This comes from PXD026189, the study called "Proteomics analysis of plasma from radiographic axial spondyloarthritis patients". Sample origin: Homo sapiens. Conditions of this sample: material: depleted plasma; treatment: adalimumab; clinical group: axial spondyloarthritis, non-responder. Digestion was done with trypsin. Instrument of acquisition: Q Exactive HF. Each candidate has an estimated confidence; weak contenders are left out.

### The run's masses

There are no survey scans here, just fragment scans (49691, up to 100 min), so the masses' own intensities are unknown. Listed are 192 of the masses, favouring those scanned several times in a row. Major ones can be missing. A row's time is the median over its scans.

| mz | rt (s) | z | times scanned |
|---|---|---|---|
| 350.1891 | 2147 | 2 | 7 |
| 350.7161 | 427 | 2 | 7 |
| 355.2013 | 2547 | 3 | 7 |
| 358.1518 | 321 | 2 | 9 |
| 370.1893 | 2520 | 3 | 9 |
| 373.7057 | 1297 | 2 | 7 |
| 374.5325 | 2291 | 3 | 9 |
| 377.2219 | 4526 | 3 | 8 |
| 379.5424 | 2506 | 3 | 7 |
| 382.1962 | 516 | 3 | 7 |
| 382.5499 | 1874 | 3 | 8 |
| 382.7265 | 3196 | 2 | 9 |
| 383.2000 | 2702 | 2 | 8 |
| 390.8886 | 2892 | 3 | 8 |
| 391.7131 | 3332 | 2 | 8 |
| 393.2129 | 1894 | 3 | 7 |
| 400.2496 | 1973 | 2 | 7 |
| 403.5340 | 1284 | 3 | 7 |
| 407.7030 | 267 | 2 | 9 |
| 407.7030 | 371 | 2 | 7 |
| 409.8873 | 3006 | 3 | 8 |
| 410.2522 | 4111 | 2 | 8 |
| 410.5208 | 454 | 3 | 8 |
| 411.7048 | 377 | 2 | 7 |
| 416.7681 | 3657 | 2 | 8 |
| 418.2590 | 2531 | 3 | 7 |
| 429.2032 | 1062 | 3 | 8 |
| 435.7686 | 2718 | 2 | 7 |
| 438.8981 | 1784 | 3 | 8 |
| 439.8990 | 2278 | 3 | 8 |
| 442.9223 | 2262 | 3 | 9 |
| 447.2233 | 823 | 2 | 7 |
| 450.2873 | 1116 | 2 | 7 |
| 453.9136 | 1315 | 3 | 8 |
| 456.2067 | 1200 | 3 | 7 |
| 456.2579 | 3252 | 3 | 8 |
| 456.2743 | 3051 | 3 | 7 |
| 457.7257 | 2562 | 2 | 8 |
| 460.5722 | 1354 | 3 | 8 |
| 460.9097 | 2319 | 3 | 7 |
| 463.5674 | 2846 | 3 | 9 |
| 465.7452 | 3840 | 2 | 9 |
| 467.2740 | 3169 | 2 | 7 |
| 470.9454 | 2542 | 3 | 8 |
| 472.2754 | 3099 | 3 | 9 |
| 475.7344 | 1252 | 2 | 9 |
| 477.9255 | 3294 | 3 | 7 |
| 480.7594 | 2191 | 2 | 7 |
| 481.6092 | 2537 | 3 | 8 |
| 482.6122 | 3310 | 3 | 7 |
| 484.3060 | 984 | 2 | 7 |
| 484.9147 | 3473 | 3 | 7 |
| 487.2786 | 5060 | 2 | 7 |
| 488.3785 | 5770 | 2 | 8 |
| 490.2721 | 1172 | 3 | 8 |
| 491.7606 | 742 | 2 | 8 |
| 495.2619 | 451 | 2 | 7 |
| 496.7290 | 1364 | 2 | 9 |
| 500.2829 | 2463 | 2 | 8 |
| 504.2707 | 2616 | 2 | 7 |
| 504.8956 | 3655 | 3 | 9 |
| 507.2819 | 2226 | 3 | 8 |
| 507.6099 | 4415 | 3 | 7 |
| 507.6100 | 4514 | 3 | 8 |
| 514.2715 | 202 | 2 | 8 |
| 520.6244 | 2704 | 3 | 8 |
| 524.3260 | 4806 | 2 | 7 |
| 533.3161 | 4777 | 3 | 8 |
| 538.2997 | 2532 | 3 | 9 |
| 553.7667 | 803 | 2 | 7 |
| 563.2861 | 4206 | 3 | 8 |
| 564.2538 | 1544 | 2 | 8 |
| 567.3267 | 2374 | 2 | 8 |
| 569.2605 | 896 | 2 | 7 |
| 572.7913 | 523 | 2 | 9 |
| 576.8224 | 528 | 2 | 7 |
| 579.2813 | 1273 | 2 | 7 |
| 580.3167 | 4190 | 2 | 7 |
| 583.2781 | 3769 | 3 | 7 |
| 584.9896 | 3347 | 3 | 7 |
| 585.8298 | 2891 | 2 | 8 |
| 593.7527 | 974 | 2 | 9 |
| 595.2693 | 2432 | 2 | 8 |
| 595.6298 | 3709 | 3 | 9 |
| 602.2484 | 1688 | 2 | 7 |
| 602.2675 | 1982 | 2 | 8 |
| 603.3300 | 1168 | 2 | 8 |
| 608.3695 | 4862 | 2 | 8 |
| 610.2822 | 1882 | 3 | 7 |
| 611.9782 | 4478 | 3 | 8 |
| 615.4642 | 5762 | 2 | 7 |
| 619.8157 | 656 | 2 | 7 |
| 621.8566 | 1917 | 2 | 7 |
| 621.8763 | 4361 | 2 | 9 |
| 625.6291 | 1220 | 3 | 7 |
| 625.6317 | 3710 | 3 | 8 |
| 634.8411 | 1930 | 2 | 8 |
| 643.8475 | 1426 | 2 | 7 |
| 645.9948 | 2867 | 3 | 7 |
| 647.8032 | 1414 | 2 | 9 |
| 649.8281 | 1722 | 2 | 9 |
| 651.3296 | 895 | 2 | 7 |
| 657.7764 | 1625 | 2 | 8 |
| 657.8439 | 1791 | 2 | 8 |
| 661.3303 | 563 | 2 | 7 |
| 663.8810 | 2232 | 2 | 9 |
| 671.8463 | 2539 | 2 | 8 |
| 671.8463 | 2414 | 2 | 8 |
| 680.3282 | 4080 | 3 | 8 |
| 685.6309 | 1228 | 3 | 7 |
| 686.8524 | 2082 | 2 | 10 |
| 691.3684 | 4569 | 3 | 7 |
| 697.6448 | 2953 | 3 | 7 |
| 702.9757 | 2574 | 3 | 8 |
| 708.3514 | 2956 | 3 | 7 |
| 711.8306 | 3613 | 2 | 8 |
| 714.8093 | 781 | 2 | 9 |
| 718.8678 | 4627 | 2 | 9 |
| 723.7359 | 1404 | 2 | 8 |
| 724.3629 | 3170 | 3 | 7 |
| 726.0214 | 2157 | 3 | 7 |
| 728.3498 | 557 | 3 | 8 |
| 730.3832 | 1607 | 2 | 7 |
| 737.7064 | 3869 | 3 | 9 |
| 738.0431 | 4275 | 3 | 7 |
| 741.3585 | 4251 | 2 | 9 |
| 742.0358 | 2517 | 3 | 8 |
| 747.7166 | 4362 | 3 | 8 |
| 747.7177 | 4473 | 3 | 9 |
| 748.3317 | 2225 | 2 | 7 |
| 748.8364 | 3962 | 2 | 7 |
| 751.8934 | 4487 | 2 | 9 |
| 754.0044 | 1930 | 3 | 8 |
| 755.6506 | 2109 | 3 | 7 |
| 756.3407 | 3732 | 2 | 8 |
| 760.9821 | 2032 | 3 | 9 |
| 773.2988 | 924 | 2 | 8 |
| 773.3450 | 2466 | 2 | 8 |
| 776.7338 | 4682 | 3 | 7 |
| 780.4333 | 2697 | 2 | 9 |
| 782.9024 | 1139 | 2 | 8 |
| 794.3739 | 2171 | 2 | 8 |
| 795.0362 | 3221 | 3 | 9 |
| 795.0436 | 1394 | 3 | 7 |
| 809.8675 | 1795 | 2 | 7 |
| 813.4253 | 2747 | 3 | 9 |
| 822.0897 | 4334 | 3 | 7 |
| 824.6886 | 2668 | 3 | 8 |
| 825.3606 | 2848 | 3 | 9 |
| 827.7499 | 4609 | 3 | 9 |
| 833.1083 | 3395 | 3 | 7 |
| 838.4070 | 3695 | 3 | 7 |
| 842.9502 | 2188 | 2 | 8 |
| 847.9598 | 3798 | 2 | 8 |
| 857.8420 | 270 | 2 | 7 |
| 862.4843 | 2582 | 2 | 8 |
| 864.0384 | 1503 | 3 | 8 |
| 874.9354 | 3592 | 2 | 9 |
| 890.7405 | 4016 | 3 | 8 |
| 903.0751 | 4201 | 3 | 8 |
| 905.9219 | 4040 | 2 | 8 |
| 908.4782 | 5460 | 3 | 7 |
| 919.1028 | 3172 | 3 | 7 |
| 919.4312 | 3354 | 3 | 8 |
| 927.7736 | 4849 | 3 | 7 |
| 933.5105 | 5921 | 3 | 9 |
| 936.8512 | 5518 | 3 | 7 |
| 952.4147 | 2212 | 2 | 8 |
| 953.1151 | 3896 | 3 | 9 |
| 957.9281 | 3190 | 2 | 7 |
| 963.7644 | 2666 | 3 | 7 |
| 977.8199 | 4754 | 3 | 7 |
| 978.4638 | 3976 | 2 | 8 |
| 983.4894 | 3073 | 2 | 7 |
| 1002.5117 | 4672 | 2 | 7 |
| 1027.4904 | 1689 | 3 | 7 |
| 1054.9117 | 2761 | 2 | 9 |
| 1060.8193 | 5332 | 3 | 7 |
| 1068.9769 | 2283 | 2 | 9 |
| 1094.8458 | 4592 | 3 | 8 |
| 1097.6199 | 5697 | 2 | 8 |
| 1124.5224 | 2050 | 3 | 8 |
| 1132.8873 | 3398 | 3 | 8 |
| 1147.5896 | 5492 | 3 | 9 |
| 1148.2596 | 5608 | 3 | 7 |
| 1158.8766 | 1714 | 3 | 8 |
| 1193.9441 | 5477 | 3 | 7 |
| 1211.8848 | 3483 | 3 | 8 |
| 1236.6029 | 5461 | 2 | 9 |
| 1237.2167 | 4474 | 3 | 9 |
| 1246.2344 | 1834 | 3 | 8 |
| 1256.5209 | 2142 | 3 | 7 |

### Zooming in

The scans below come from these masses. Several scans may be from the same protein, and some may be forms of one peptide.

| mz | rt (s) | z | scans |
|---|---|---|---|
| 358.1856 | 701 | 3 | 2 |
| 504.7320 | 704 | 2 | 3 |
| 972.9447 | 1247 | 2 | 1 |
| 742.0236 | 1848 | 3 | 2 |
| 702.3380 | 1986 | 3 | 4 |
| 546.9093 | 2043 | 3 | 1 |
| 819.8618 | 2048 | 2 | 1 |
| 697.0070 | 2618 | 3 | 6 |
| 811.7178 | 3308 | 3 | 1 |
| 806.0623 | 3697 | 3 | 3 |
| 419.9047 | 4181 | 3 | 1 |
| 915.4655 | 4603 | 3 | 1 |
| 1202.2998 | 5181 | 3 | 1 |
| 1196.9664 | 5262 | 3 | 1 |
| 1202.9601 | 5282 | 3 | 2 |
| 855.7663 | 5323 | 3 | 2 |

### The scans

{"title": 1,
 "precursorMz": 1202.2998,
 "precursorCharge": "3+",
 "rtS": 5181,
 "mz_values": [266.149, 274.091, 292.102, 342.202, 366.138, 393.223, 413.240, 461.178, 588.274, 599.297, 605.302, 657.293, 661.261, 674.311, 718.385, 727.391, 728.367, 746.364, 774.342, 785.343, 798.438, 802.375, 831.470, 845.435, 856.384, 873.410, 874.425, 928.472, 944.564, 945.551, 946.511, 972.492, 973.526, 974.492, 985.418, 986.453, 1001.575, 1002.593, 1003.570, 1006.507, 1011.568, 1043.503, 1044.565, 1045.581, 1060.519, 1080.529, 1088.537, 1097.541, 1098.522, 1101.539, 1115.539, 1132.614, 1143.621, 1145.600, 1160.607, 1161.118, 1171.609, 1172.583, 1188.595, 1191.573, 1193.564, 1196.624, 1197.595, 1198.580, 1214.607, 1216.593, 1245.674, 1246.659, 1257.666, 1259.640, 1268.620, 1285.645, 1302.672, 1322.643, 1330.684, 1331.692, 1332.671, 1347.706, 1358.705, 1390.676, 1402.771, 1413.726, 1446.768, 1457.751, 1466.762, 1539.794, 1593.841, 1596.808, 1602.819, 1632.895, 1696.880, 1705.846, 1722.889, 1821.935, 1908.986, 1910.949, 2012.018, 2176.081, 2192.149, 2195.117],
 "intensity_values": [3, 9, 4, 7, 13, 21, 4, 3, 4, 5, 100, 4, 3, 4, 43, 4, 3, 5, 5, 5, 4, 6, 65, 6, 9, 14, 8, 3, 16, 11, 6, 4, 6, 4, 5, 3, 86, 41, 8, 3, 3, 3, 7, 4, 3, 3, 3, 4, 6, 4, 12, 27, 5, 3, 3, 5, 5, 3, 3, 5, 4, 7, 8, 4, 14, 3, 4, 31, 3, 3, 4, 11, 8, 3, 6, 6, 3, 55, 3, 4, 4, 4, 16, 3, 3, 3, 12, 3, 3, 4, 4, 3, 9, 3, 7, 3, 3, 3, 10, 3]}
Ion assignments: 605.302: y5; 1001.575: y9; 831.470: y7; 1347.706: y12; 718.385: y6; 1246.659: y11; 1132.614: y10; 393.223: y3; 944.564: y8; 1446.768: y13; 1214.607: b11; 873.410: b8; 1593.841: y14; 1115.539: b10; 1285.645: b12; 2192.149: y20; 1722.889: y15; 856.384: b8-NH3; 1197.595: b11-NH3; 1302.672: b24++; 1196.624: precursor-NH3+++; 342.202: b3; 1908.986: y17; 802.375: b7; 1098.522: b10-NH3; 1331.692: y12-NH3 isotope; 1330.684: y12-NH3; 1161.118: y21++ isotope; 785.343: b7-NH3; 985.418: b9-NH3; 1171.609: b22-NH3++; 674.311: b6; 1268.620: b12-NH3; 1632.895: b16-CH4SO; 588.274: y5-NH3; 1413.726: b13; 657.293: b6-NH3; 413.240: b4; 1696.880: b16; 1245.674: y23++; 1097.541: b10-H2O; 461.178: ANM(+15.99)Q internal; 1160.607: y21++; 1457.751: y27-NH3++; 1006.507: b19++; 1821.935: y16; 1596.808: y29++; 1322.643: b25-NH3++; 2012.018: b19; 1705.846: y15-NH3; 1539.794: y28++
Best candidate: LEVANM(+15.99)QAELVAKPSVSVEFVTNMGIIIPDFAR (0.99)
Source protein: Apolipoprotein B-100 (APOB, P04114)

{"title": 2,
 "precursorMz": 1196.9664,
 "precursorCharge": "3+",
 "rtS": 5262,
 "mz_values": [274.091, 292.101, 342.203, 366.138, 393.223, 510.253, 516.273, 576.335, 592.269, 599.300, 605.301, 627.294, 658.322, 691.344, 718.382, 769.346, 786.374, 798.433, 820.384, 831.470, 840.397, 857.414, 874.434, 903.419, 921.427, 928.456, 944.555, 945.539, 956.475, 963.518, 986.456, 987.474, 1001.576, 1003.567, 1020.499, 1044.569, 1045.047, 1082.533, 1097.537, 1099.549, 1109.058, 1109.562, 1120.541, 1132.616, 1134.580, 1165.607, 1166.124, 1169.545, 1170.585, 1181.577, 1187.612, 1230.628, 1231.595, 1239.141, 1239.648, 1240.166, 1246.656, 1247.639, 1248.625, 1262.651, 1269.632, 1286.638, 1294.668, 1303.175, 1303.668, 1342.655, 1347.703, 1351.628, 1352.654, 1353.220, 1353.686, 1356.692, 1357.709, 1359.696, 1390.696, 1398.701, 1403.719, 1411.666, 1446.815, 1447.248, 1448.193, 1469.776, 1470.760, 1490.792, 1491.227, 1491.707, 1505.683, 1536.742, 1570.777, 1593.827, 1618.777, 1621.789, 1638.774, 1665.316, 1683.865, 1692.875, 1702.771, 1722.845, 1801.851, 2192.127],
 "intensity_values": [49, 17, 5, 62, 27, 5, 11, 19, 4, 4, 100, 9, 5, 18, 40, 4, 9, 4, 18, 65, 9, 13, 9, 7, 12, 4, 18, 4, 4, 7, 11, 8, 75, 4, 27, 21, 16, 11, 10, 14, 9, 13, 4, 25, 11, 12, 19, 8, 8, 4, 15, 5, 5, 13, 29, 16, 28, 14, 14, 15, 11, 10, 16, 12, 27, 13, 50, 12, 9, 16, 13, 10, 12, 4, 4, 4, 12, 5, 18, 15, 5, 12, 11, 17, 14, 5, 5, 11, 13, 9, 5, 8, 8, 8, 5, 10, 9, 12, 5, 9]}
Against scan 1, this peptide measures about 16.00 Da lighter. Shared peaks include that scan's y7, y8, y9, y10, y11, y12, y14 and y20. Moved by the same mass: that scan's b6 to 658.322, b7 to 786.374, b8 to 857.414, b10 to 1099.549, b12 to 1269.632.
Ion assignments: 605.301: y5; 1001.576: y9; 831.470: y7; 1347.703: y12; 718.382: y6; 1246.656: y11; 393.223: y3; 1132.616: y10; 944.555: y8; 1294.668: b24++; 1187.612: y22-NH3++; 1099.549: b10; 857.414: b8; 1357.709: y25-H2O++; 986.456: b9; 1269.632: b12; 840.397: b8-NH3; 2192.127: y20; 786.374: b7; 1593.827: y14; 510.253: b5-NH3; 658.322: b6; 342.203: b3; 769.346: b7-NH3; 599.300: PSVSVE internal; 1181.577: b11-NH3
Best candidate: LEVANMQAELVAKPSVSVEFVTNMGIIIPDFAR (0.99)
Source protein: Apolipoprotein B-100 (APOB, P04114)

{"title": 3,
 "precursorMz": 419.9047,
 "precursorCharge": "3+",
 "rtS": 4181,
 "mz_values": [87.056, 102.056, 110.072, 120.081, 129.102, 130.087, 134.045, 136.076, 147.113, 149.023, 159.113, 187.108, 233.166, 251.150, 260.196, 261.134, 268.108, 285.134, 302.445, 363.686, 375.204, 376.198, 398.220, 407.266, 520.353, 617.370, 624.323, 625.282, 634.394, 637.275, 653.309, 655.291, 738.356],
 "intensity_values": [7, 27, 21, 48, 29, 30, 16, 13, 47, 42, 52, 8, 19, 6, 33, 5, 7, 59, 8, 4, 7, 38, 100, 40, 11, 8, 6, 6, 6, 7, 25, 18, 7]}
Ion assignments: 398.220: b3; 285.134: b2; 120.081: immonium F; 147.113: y1; 407.266: y3; 260.196: y2; 130.087: y1-NH3; 129.102: y1-H2O; 102.056: immonium E; 110.072: immonium H; 520.353: y4; 617.370: y5-NH3; 738.356: b6; 375.204: NLF internal; 87.056: immonium N; 634.394: y5; 624.323: b5; 251.150: HI internal
Best candidate: FHIPENLFLK (0.99)
Source protein: Apolipoprotein B-100 (APOB, P04114)

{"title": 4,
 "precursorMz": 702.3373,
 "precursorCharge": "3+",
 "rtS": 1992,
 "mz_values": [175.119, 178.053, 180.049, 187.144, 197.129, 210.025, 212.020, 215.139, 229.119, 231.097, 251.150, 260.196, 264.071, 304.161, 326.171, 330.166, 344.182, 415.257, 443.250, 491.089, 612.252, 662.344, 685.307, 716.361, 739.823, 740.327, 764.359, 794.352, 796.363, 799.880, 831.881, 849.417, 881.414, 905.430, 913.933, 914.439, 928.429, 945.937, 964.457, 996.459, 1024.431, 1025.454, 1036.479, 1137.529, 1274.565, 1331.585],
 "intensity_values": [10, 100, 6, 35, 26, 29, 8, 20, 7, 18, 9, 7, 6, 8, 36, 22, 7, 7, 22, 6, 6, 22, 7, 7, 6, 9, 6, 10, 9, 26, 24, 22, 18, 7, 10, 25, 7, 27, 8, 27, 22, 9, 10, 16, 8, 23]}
Ion assignments: 326.171: b3-H2O; 187.144: a2; 945.937: y16++; 996.459: y17++; 799.880: y14-CH4SO++; 197.129: b2-H2O; 831.881: y14++; 1331.585: y11; 1024.431: y8; 849.417: y15-CH4SO++; 330.166: TEV internal; 662.344: y5; 443.250: b4; 215.139: b2; 881.414: y15++; 231.097: TE internal; 1137.529: y9; 913.933: y16-CH4SO++; 175.119: y1; 740.327: y12++ isotope; 796.363: y13++; 251.150: HL internal; 304.161: y2; 1274.565: y10; 964.457: y17-CH4SO++; 415.257: a4; 344.182: b3; 229.119: EV internal; 739.823: y12++; 764.359: y13-CH4SO++
Best candidate: ITEVALM(+15.99)GHLSC(+57.02)DTKEER (0.99)
Source protein: Apolipoprotein B-100 (APOB, P04114)

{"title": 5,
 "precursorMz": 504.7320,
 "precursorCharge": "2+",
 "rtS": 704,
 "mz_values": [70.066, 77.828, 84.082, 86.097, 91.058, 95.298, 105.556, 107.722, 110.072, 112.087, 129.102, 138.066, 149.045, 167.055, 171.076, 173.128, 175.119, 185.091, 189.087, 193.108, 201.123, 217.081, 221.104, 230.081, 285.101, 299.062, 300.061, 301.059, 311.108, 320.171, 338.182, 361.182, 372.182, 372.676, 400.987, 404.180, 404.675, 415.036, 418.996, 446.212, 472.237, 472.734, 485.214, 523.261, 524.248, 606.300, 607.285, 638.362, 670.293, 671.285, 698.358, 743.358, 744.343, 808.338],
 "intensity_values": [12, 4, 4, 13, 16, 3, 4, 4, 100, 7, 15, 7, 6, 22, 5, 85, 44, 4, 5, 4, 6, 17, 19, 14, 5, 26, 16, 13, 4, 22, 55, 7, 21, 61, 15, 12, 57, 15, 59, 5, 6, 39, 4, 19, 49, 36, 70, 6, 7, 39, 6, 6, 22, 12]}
Ion assignments: 110.072: immonium H; 173.128: a2; 607.285: y5-CH4SO; 372.676: y6-CH4SO++; 404.675: y6++; 338.182: b3; 524.248: y4; 175.119: y1; 472.734: precursor-CH4SO++; 671.285: y5; 744.343: y6-CH4SO; 320.171: b3-H2O; 86.097: immonium L/I; 808.338: y6; 361.182: y3; 112.087: immonium R-NH3; 201.123: b2; 285.101: HM(+15.99) internal; 485.214: b4; 311.108: M(+15.99)Y internal
Best candidate: SLHM(+15.99)YAN(+0.98)R (0.98)
Source protein: Apolipoprotein B-100 (APOB, P04114)

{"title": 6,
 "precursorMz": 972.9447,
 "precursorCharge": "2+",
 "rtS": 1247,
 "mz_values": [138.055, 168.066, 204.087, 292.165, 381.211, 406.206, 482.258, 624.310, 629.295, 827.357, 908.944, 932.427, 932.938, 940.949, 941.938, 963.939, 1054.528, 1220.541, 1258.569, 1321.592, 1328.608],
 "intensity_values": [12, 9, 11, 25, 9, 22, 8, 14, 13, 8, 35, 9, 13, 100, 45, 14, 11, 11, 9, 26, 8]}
Ion assignments: 292.165: b2; 406.206: b3; 624.310: b5; 963.939: precursor-H2O++; 629.295: y5; 1054.528: b9; 381.211: y3; 1328.608: y12-CH4SO; 482.258: y4; 827.357: y14++
Best candidate: YKNFATSNKM(+15.99)DM(+15.99)TFSK (0.99)
Source protein: Apolipoprotein B-100 (APOB, P04114)

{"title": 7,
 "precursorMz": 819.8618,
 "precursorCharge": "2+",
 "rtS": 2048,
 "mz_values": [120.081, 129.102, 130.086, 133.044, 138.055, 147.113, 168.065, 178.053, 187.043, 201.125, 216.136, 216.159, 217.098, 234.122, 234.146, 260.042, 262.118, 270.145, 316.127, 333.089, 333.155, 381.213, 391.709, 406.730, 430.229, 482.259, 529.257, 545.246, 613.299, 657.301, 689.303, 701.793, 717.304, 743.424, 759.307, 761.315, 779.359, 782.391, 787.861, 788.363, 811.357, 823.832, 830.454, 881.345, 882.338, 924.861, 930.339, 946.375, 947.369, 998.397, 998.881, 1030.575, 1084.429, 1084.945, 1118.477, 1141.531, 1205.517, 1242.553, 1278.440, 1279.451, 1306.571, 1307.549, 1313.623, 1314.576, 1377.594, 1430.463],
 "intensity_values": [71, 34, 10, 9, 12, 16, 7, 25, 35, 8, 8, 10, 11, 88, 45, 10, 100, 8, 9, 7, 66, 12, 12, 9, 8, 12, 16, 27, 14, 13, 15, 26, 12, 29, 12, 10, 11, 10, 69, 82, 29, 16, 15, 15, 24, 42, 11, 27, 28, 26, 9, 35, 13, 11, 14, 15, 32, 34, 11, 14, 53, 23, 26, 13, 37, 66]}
Ion assignments: 262.118: b2; 234.122: a2; 788.363: precursor-CH4SO++ isotope; 120.081: immonium F; 787.861: precursor-CH4SO++; 333.155: b3; 1306.571: y11; 234.146: y2; 1377.594: y12; 129.102: y1-H2O; 1205.517: y10; 147.113: y1; 689.303: y12++; 613.299: y5; 1118.477: y9; 657.301: y12-CH4SO++; 381.213: y3; 482.259: y4; 130.086: y1-NH3; 316.127: b3-NH3; 216.136: y2-H2O
Best candidate: NFATSN(+0.98)KM(+15.99)DMTFSK (0.95)
Source protein: Apolipoprotein B-100 (APOB, P04114)

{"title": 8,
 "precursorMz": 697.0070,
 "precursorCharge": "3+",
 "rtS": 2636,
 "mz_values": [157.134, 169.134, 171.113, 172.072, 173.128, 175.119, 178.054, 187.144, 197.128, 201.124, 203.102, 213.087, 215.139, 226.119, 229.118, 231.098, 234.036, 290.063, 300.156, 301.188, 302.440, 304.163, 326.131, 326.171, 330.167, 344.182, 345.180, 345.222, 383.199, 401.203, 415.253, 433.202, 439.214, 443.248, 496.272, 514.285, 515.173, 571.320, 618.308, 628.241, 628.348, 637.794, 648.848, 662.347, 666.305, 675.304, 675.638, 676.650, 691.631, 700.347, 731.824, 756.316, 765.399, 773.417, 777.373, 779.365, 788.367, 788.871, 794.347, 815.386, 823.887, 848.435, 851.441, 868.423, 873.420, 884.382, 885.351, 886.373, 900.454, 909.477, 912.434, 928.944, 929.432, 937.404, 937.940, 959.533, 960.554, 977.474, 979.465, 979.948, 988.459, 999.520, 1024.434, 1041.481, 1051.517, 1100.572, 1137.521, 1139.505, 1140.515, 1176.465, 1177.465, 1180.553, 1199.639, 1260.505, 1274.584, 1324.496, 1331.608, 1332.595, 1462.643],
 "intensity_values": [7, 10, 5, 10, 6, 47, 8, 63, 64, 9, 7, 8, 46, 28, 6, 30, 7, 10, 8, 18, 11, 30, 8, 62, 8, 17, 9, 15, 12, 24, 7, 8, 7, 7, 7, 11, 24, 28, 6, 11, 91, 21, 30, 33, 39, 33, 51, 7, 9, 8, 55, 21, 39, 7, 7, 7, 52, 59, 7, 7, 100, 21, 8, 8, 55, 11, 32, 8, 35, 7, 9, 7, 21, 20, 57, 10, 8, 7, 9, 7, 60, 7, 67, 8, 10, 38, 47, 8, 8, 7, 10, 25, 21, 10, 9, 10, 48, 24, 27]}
Compared with scan 4, the neutral mass is about 15.99 Da lighter. The peaks in common include that scan's b4, y1, y2, y5, y8, y9, y10 and y11. Shifted by that mass, divided by the ion's charge: scan 4's y12++ to 731.824, y13++ to 788.367, y14++ to 823.887, y15++ to 873.420, y16++ to 937.940.
Ion assignments: 823.887: y14++; 1024.434: y8; 197.128: b2-H2O; 187.144: a2; 326.171: b3-H2O; 988.459: y17++; 788.871: y13++ isotope; 937.940: y16++; 873.420: y15++; 731.824: y12++; 788.367: y13++; 1331.608: y11; 1137.521: y9; 175.119: y1; 215.139: b2; 666.305: y11++; 662.347: y5; 231.098: TE internal; 304.163: y2; 1462.643: y12; 401.203: TEVA internal; 637.794: y10++; 929.432: y16-NH3++; 937.404: y7; 344.182: b3; 514.285: b5; 201.124: LS internal; 1274.584: y10; 979.465: y17-H2O++; 330.167: TEV internal; 300.156: EVA internal; 433.202: y3; 213.087: TE-H2O internal; 928.944: y16-H2O++; 979.948: y17-NH3++; 415.253: a4; 496.272: b5-H2O; 443.248: b4; 779.365: y13-H2O++; 203.102: TE-CO internal; 777.373: y6; 439.214: LMGH internal; 229.118: EV internal; 173.128: LS-CO internal; 171.113: VA internal
Best candidate: ITEVALMGHLSC(+57.02)DTKEER (0.99)
Source protein: Apolipoprotein B-100 (APOB, P04114)

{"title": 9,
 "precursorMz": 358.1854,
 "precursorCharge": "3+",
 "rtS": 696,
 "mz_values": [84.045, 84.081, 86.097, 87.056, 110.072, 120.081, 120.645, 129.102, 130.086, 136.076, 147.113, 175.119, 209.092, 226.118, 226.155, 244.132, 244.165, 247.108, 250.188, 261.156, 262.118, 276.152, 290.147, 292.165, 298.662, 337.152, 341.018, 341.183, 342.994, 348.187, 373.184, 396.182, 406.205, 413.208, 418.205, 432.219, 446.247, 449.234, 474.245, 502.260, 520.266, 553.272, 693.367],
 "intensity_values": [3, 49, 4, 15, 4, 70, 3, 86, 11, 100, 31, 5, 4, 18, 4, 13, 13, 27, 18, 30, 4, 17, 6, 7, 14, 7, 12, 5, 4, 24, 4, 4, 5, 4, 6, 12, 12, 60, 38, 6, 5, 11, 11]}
Ion assignments: 136.076: immonium Y; 129.102: y1-H2O; 120.081: immonium F; 449.234: y4; 84.081: immonium K-NH3; 147.113: y1; 261.156: y2; 348.187: y3; 87.056: immonium N; 244.132: y2-NH3; 553.272: b4; 130.086: y1-NH3; 292.165: b2; 502.260: y5-H2O; 520.266: y5; 406.205: b3; 262.118: NF internal
Best candidate: YKNFATSNK (0.99)
Source protein: Apolipoprotein B-100 (APOB, P04114)

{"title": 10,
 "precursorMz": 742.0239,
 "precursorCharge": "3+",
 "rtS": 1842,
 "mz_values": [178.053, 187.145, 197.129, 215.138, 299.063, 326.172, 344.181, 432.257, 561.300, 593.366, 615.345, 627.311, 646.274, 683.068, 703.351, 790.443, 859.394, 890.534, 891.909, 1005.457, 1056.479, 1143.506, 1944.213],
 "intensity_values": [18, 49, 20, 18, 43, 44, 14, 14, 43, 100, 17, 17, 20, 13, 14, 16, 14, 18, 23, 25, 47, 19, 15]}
Ion assignments: 187.145: a2; 1056.479: y8; 326.172: b3-H2O; 561.300: y4; 1005.457: y17++; 197.129: b2-H2O; 1143.506: y9; 215.138: b2; 790.443: y6; 432.257: y3; 344.181: b3
Best candidate: ITEVALM(+15.99)GHLSC(+47.98)DTKEERK (0.35)
Source protein: Apolipoprotein B-100 (APOB, P04114), if the peptide is right

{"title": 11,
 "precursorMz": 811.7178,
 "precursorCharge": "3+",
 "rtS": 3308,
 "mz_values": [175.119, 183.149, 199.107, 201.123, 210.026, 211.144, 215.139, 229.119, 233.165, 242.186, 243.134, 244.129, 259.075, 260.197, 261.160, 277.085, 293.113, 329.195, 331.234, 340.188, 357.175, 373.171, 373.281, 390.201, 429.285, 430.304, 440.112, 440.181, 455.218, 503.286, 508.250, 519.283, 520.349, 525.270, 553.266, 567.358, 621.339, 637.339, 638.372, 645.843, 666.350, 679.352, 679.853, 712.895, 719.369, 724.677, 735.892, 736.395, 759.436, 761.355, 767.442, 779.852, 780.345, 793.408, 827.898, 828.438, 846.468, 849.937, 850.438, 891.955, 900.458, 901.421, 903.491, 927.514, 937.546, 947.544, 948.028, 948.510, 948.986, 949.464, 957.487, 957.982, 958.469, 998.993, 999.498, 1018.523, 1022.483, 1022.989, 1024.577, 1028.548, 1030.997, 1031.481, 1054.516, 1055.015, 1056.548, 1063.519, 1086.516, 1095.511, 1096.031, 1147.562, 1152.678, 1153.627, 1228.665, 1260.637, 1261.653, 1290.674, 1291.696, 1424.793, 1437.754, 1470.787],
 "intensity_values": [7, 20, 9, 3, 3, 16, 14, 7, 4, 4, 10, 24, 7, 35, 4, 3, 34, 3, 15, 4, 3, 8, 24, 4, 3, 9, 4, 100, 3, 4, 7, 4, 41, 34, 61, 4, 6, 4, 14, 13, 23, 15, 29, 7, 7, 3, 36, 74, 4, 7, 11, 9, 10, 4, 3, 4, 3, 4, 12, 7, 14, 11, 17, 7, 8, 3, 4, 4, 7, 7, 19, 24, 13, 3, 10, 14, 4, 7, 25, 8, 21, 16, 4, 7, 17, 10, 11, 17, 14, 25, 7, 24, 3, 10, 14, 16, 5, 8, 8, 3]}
Ion assignments: 260.197: y2; 1024.577: y10; 244.129: b3; 1153.627: y11; 957.982: y17++ isotope; 1030.997: y18++; 957.487: y17++; 1095.511: y19++; 1290.674: y12; 331.234: y3; 900.458: y16++; 645.843: y12++; 767.442: y7; 1086.516: y19-H2O++; 1063.519: y19-CH4SO++; 430.304: y4; 1437.754: y13; 937.546: y9; 373.171: b4; 891.955: y16-NH3++; 1022.989: y18-NH3++ isotope; 719.369: y13++; 242.186: y2-H2O; 849.937: y15++; 567.358: y5; 637.339: y12-NH3++; 1022.483: y18-NH3++; 998.993: y18-CH4SO++
Best candidate: SGVQ(+0.98)M(+15.99)NTNFFHESGLEAHVALK (0.95)
Source protein: Apolipoprotein B-100 (APOB, P04114)

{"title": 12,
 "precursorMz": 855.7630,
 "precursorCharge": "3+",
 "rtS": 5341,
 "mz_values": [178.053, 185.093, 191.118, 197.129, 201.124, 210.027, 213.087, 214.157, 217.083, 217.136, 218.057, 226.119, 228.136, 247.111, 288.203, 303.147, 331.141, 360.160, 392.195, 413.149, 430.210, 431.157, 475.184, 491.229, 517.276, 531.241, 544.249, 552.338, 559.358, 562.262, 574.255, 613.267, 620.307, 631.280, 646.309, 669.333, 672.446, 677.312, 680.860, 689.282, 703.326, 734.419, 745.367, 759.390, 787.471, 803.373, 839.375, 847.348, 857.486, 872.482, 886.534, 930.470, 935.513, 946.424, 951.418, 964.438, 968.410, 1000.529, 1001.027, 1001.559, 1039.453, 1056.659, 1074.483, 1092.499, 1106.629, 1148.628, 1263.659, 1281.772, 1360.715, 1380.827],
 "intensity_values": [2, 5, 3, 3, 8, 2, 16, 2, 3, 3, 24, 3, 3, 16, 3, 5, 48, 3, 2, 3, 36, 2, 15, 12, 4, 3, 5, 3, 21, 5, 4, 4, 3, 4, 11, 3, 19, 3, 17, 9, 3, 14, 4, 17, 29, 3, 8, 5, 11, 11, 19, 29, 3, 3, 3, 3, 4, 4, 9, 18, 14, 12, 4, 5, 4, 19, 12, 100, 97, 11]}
Ion assignments: 1360.715: y12; 787.471: y7; 559.358: y5; 1148.628: y10; 672.446: y6; 886.534: y8; 1001.559: y9; 680.860: y12++; 475.184: PDFD internal; 1263.659: y11; 689.282: PDFDVD internal; 544.249: b5-H2O; 847.348: b8-H2O; 1092.499: b10; 562.262: b5; 631.280: b6-H2O; 1074.483: b10-H2O; 574.255: PDFDV internal; 946.424: b9-H2O; 964.438: b9; 288.203: y2; 360.160: PDF internal; 217.083: b2; 431.157: b4-H2O
Best candidate: Q(+0.98)SMTLSSEVQIPDFDVDLGTILR (0.98)
Source protein: Apolipoprotein B-100 (APOB, P04114)

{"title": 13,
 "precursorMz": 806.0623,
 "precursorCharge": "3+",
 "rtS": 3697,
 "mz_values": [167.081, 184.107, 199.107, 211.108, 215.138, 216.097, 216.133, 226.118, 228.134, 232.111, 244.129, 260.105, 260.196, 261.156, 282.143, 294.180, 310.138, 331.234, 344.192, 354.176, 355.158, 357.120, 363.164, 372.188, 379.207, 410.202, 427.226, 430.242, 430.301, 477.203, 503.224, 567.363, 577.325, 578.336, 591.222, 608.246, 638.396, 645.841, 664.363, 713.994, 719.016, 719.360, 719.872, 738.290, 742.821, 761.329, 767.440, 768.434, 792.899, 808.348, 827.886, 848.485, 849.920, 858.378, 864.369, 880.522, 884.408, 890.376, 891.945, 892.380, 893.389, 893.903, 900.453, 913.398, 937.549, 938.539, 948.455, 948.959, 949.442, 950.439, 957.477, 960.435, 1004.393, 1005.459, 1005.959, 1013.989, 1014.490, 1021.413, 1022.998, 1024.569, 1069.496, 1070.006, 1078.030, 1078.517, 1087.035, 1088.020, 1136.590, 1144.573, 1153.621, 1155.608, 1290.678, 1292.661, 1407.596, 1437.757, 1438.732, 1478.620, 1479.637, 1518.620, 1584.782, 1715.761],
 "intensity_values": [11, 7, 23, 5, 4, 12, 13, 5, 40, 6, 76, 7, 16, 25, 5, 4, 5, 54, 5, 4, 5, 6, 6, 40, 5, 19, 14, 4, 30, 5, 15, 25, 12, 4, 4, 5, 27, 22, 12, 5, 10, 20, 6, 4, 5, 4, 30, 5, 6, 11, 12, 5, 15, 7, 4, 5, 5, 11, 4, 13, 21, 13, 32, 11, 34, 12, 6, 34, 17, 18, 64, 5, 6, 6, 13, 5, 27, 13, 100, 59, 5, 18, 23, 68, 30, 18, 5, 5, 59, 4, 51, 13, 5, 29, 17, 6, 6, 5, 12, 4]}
Against scan 11, this peptide measures about 16.97 Da lighter. Shared peaks include that scan's y10, y11, y12, y12++, y13, y15++, y16++ and y17++. Shifted by that mass, divided by the ion's charge: that scan's y19++ to 1087.035.
Ion assignments: 1022.998: y18++; 244.129: b3; 1078.517: y19-NH3++; 957.477: y17++; 1024.569: y10; 1153.621: y11; 331.234: y3; 1290.678: y12; 372.188: b4; 228.134: VQ internal; 948.959: y17-NH3++; 937.549: y9; 900.453: y16++; 1087.035: y19++; 430.301: y4; 767.440: y7; 1437.757: y13; 1014.490: y18-NH3++; 638.396: y6; 567.363: y5; 1078.030: y19-H2O++; 645.841: y12++; 1070.006: b20-H2O++; 260.196: y2; 849.920: y15++; 503.224: b5; 216.133: a3; 577.325: y11++; 216.097: NT internal; 260.105: QM internal; 792.899: y14++; 1479.637: b13; 363.164: TNF internal; 948.455: y17-H2O++; 232.111: QM-CO internal; 1518.620: b14-H2O; 226.118: b3-H2O; 344.192: a4; 1013.989: y18-H2O++; 880.522: y8; 1136.590: y11-NH3; 379.207: AHVA internal; 355.158: b4-NH3; 354.176: b4-H2O; 891.945: y16-NH3++
Best candidate: SGVQMNTNFFHESGLEAHVALK (0.99)
Source protein: Apolipoprotein B-100 (APOB, P04114)

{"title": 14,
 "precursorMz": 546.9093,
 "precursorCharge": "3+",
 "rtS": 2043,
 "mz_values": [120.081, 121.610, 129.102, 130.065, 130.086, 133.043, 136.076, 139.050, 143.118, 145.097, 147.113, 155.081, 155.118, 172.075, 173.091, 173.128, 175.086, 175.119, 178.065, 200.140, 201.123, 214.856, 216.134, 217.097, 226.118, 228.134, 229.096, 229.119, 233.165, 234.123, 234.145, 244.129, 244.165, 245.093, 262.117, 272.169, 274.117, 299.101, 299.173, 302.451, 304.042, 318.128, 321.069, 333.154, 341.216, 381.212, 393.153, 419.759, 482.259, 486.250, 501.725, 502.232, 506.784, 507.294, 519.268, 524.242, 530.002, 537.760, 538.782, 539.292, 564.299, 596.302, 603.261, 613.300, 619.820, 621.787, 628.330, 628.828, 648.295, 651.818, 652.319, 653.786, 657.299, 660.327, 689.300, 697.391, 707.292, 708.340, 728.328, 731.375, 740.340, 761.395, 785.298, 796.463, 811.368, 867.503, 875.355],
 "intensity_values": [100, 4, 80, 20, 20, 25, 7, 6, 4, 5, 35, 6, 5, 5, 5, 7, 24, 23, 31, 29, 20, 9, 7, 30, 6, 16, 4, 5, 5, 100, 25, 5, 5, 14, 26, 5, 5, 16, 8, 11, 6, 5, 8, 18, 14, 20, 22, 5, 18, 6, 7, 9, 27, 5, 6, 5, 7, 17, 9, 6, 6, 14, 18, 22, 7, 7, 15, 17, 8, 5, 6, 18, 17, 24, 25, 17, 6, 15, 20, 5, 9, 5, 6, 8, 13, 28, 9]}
Same neutral mass as scan 7, at another charge and at about the same time. The peaks in common include that scan's b2, b3, y1, y2, y3, y4, y5 and y12++.
Ion assignments: 234.123: a2; 120.081: immonium F; 129.102: y1-H2O; 147.113: y1; 262.117: b2; 689.300: y12++; 234.145: y2; 613.300: y5; 381.212: y3; 130.086: y1-NH3; 728.328: y6; 482.259: y4; 603.261: y10++; 333.154: b3; 653.786: y11++; 245.093: b2-NH3; 811.368: y7-CH4SO; 875.355: y7; 502.232: y8++; 621.787: y11-CH4SO++; 216.134: y2-H2O
Best candidate: NFATSN(+0.98)KM(+15.99)DMTFSK (0.95)
Source protein: Apolipoprotein B-100 (APOB, P04114)

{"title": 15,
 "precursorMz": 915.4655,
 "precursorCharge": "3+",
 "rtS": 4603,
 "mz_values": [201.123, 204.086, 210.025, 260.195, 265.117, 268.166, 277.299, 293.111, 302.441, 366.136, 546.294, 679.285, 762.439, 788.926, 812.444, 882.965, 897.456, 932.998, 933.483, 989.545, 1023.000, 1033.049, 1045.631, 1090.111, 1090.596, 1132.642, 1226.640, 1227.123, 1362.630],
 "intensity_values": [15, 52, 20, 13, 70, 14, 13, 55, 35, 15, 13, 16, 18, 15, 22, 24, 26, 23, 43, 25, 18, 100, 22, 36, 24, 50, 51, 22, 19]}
Ion assignments: 1033.049: y20++; 265.117: a2; 293.111: b2; 1132.642: y11; 989.545: y19++; 932.998: y18++; 1045.631: y10; 762.439: y7; 679.285: b6; 201.123: y4-NH3++; 260.195: y2
Best candidate: YEDGTLSLTSTSDLQSGIIKN(+0.98)TASLK with an M+1 precursor (0.55); else YEDGTLSLTSTSDLQ(+0.98)SGIIKN(+0.98)TASLK (0.30)
A deamidated peptide is hard to tell from a heavier isotope of the unmodified one.
Source protein: Apolipoprotein B-100 (APOB, P04114)

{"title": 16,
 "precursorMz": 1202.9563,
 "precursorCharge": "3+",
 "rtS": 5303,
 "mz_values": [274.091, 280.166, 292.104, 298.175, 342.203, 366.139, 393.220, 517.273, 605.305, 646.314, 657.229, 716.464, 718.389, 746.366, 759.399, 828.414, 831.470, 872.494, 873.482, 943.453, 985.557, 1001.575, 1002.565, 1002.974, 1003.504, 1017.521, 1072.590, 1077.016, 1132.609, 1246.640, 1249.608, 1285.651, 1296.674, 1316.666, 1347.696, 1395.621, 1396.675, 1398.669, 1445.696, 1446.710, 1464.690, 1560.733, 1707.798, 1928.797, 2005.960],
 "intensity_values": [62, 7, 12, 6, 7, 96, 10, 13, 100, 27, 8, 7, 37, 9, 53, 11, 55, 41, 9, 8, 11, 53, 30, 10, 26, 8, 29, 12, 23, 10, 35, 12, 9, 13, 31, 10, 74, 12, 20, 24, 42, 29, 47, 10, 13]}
Ion assignments: 605.305: y5; 831.470: y7; 1001.575: y9; 718.389: y6; 1347.696: y12; 1132.609: y10; 1246.640: y11; 393.220: y3; 342.203: b3
Best candidate: LEVAN(+0.98)M(+15.99)QAELVAKPSVSVEFVTNMGIIIPDFAR with an M+1 precursor (0.65); else LEVANM(+15.99)Q(+0.98)AELVAKPSVSVEFVTNMGIIIPDFAR with an M+1 precursor (0.15); else LEVAN(+0.98)M(+15.99)Q(+0.98)AELVAKPSVSVEFVTNMGIIIPDFAR (0.05)
A deamidated peptide is hard to tell from a heavier isotope of the unmodified one.
Source protein: Apolipoprotein B-100 (APOB, P04114)

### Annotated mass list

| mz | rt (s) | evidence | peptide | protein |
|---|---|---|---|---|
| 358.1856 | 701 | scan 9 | YKNFATSNK | APOB |
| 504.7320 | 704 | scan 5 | SLHM(+15.99)YAN(+0.98)R | APOB |
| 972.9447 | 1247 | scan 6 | YKNFATSNKM(+15.99)DM(+15.99)TFSK | APOB |
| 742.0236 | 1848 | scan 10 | ITEVALM(+15.99)GHLSC(+47.98)DTKEERK (only a guess) | APOB, if the peptide is right |
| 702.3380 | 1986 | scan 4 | ITEVALM(+15.99)GHLSC(+57.02)DTKEER | APOB |
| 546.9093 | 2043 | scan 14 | NFATSN(+0.98)KM(+15.99)DMTFSK | APOB |
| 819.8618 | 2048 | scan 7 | NFATSN(+0.98)KM(+15.99)DMTFSK | APOB |
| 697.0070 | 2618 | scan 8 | ITEVALMGHLSC(+57.02)DTKEER | APOB |
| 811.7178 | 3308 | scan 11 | SGVQ(+0.98)M(+15.99)NTNFFHESGLEAHVALK | APOB |
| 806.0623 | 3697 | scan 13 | SGVQMNTNFFHESGLEAHVALK | APOB |
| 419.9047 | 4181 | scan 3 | FHIPENLFLK | APOB |
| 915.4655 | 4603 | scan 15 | YEDGTLSLTSTSDLQSGIIKN(+0.98)TASLK with an M+1 precursor (uncertain) | APOB |
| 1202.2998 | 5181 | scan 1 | LEVANM(+15.99)QAELVAKPSVSVEFVTNMGIIIPDFAR | APOB |
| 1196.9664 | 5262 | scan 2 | LEVANMQAELVAKPSVSVEFVTNMGIIIPDFAR | APOB |
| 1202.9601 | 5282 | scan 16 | LEVAN(+0.98)M(+15.99)QAELVAKPSVSVEFVTNMGIIIPDFAR with an M+1 precursor (uncertain) | APOB |
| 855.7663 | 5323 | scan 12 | Q(+0.98)SMTLSSEVQIPDFDVDLGTILR | APOB |

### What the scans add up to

- Scans 1, 2, 3, 4, 5, 6, 7, 8, 9, 11, 12, 13, 14, 15 and 16: 10 peptides of Apolipoprotein B-100 (APOB, P04114). These scans cover residues 864-918, 1056-1078, 1101-1118, 1203-1210, 1271-1280, 1537-1562 and 1578-1593 of its 4563 residues. Scan 10 may belong here too.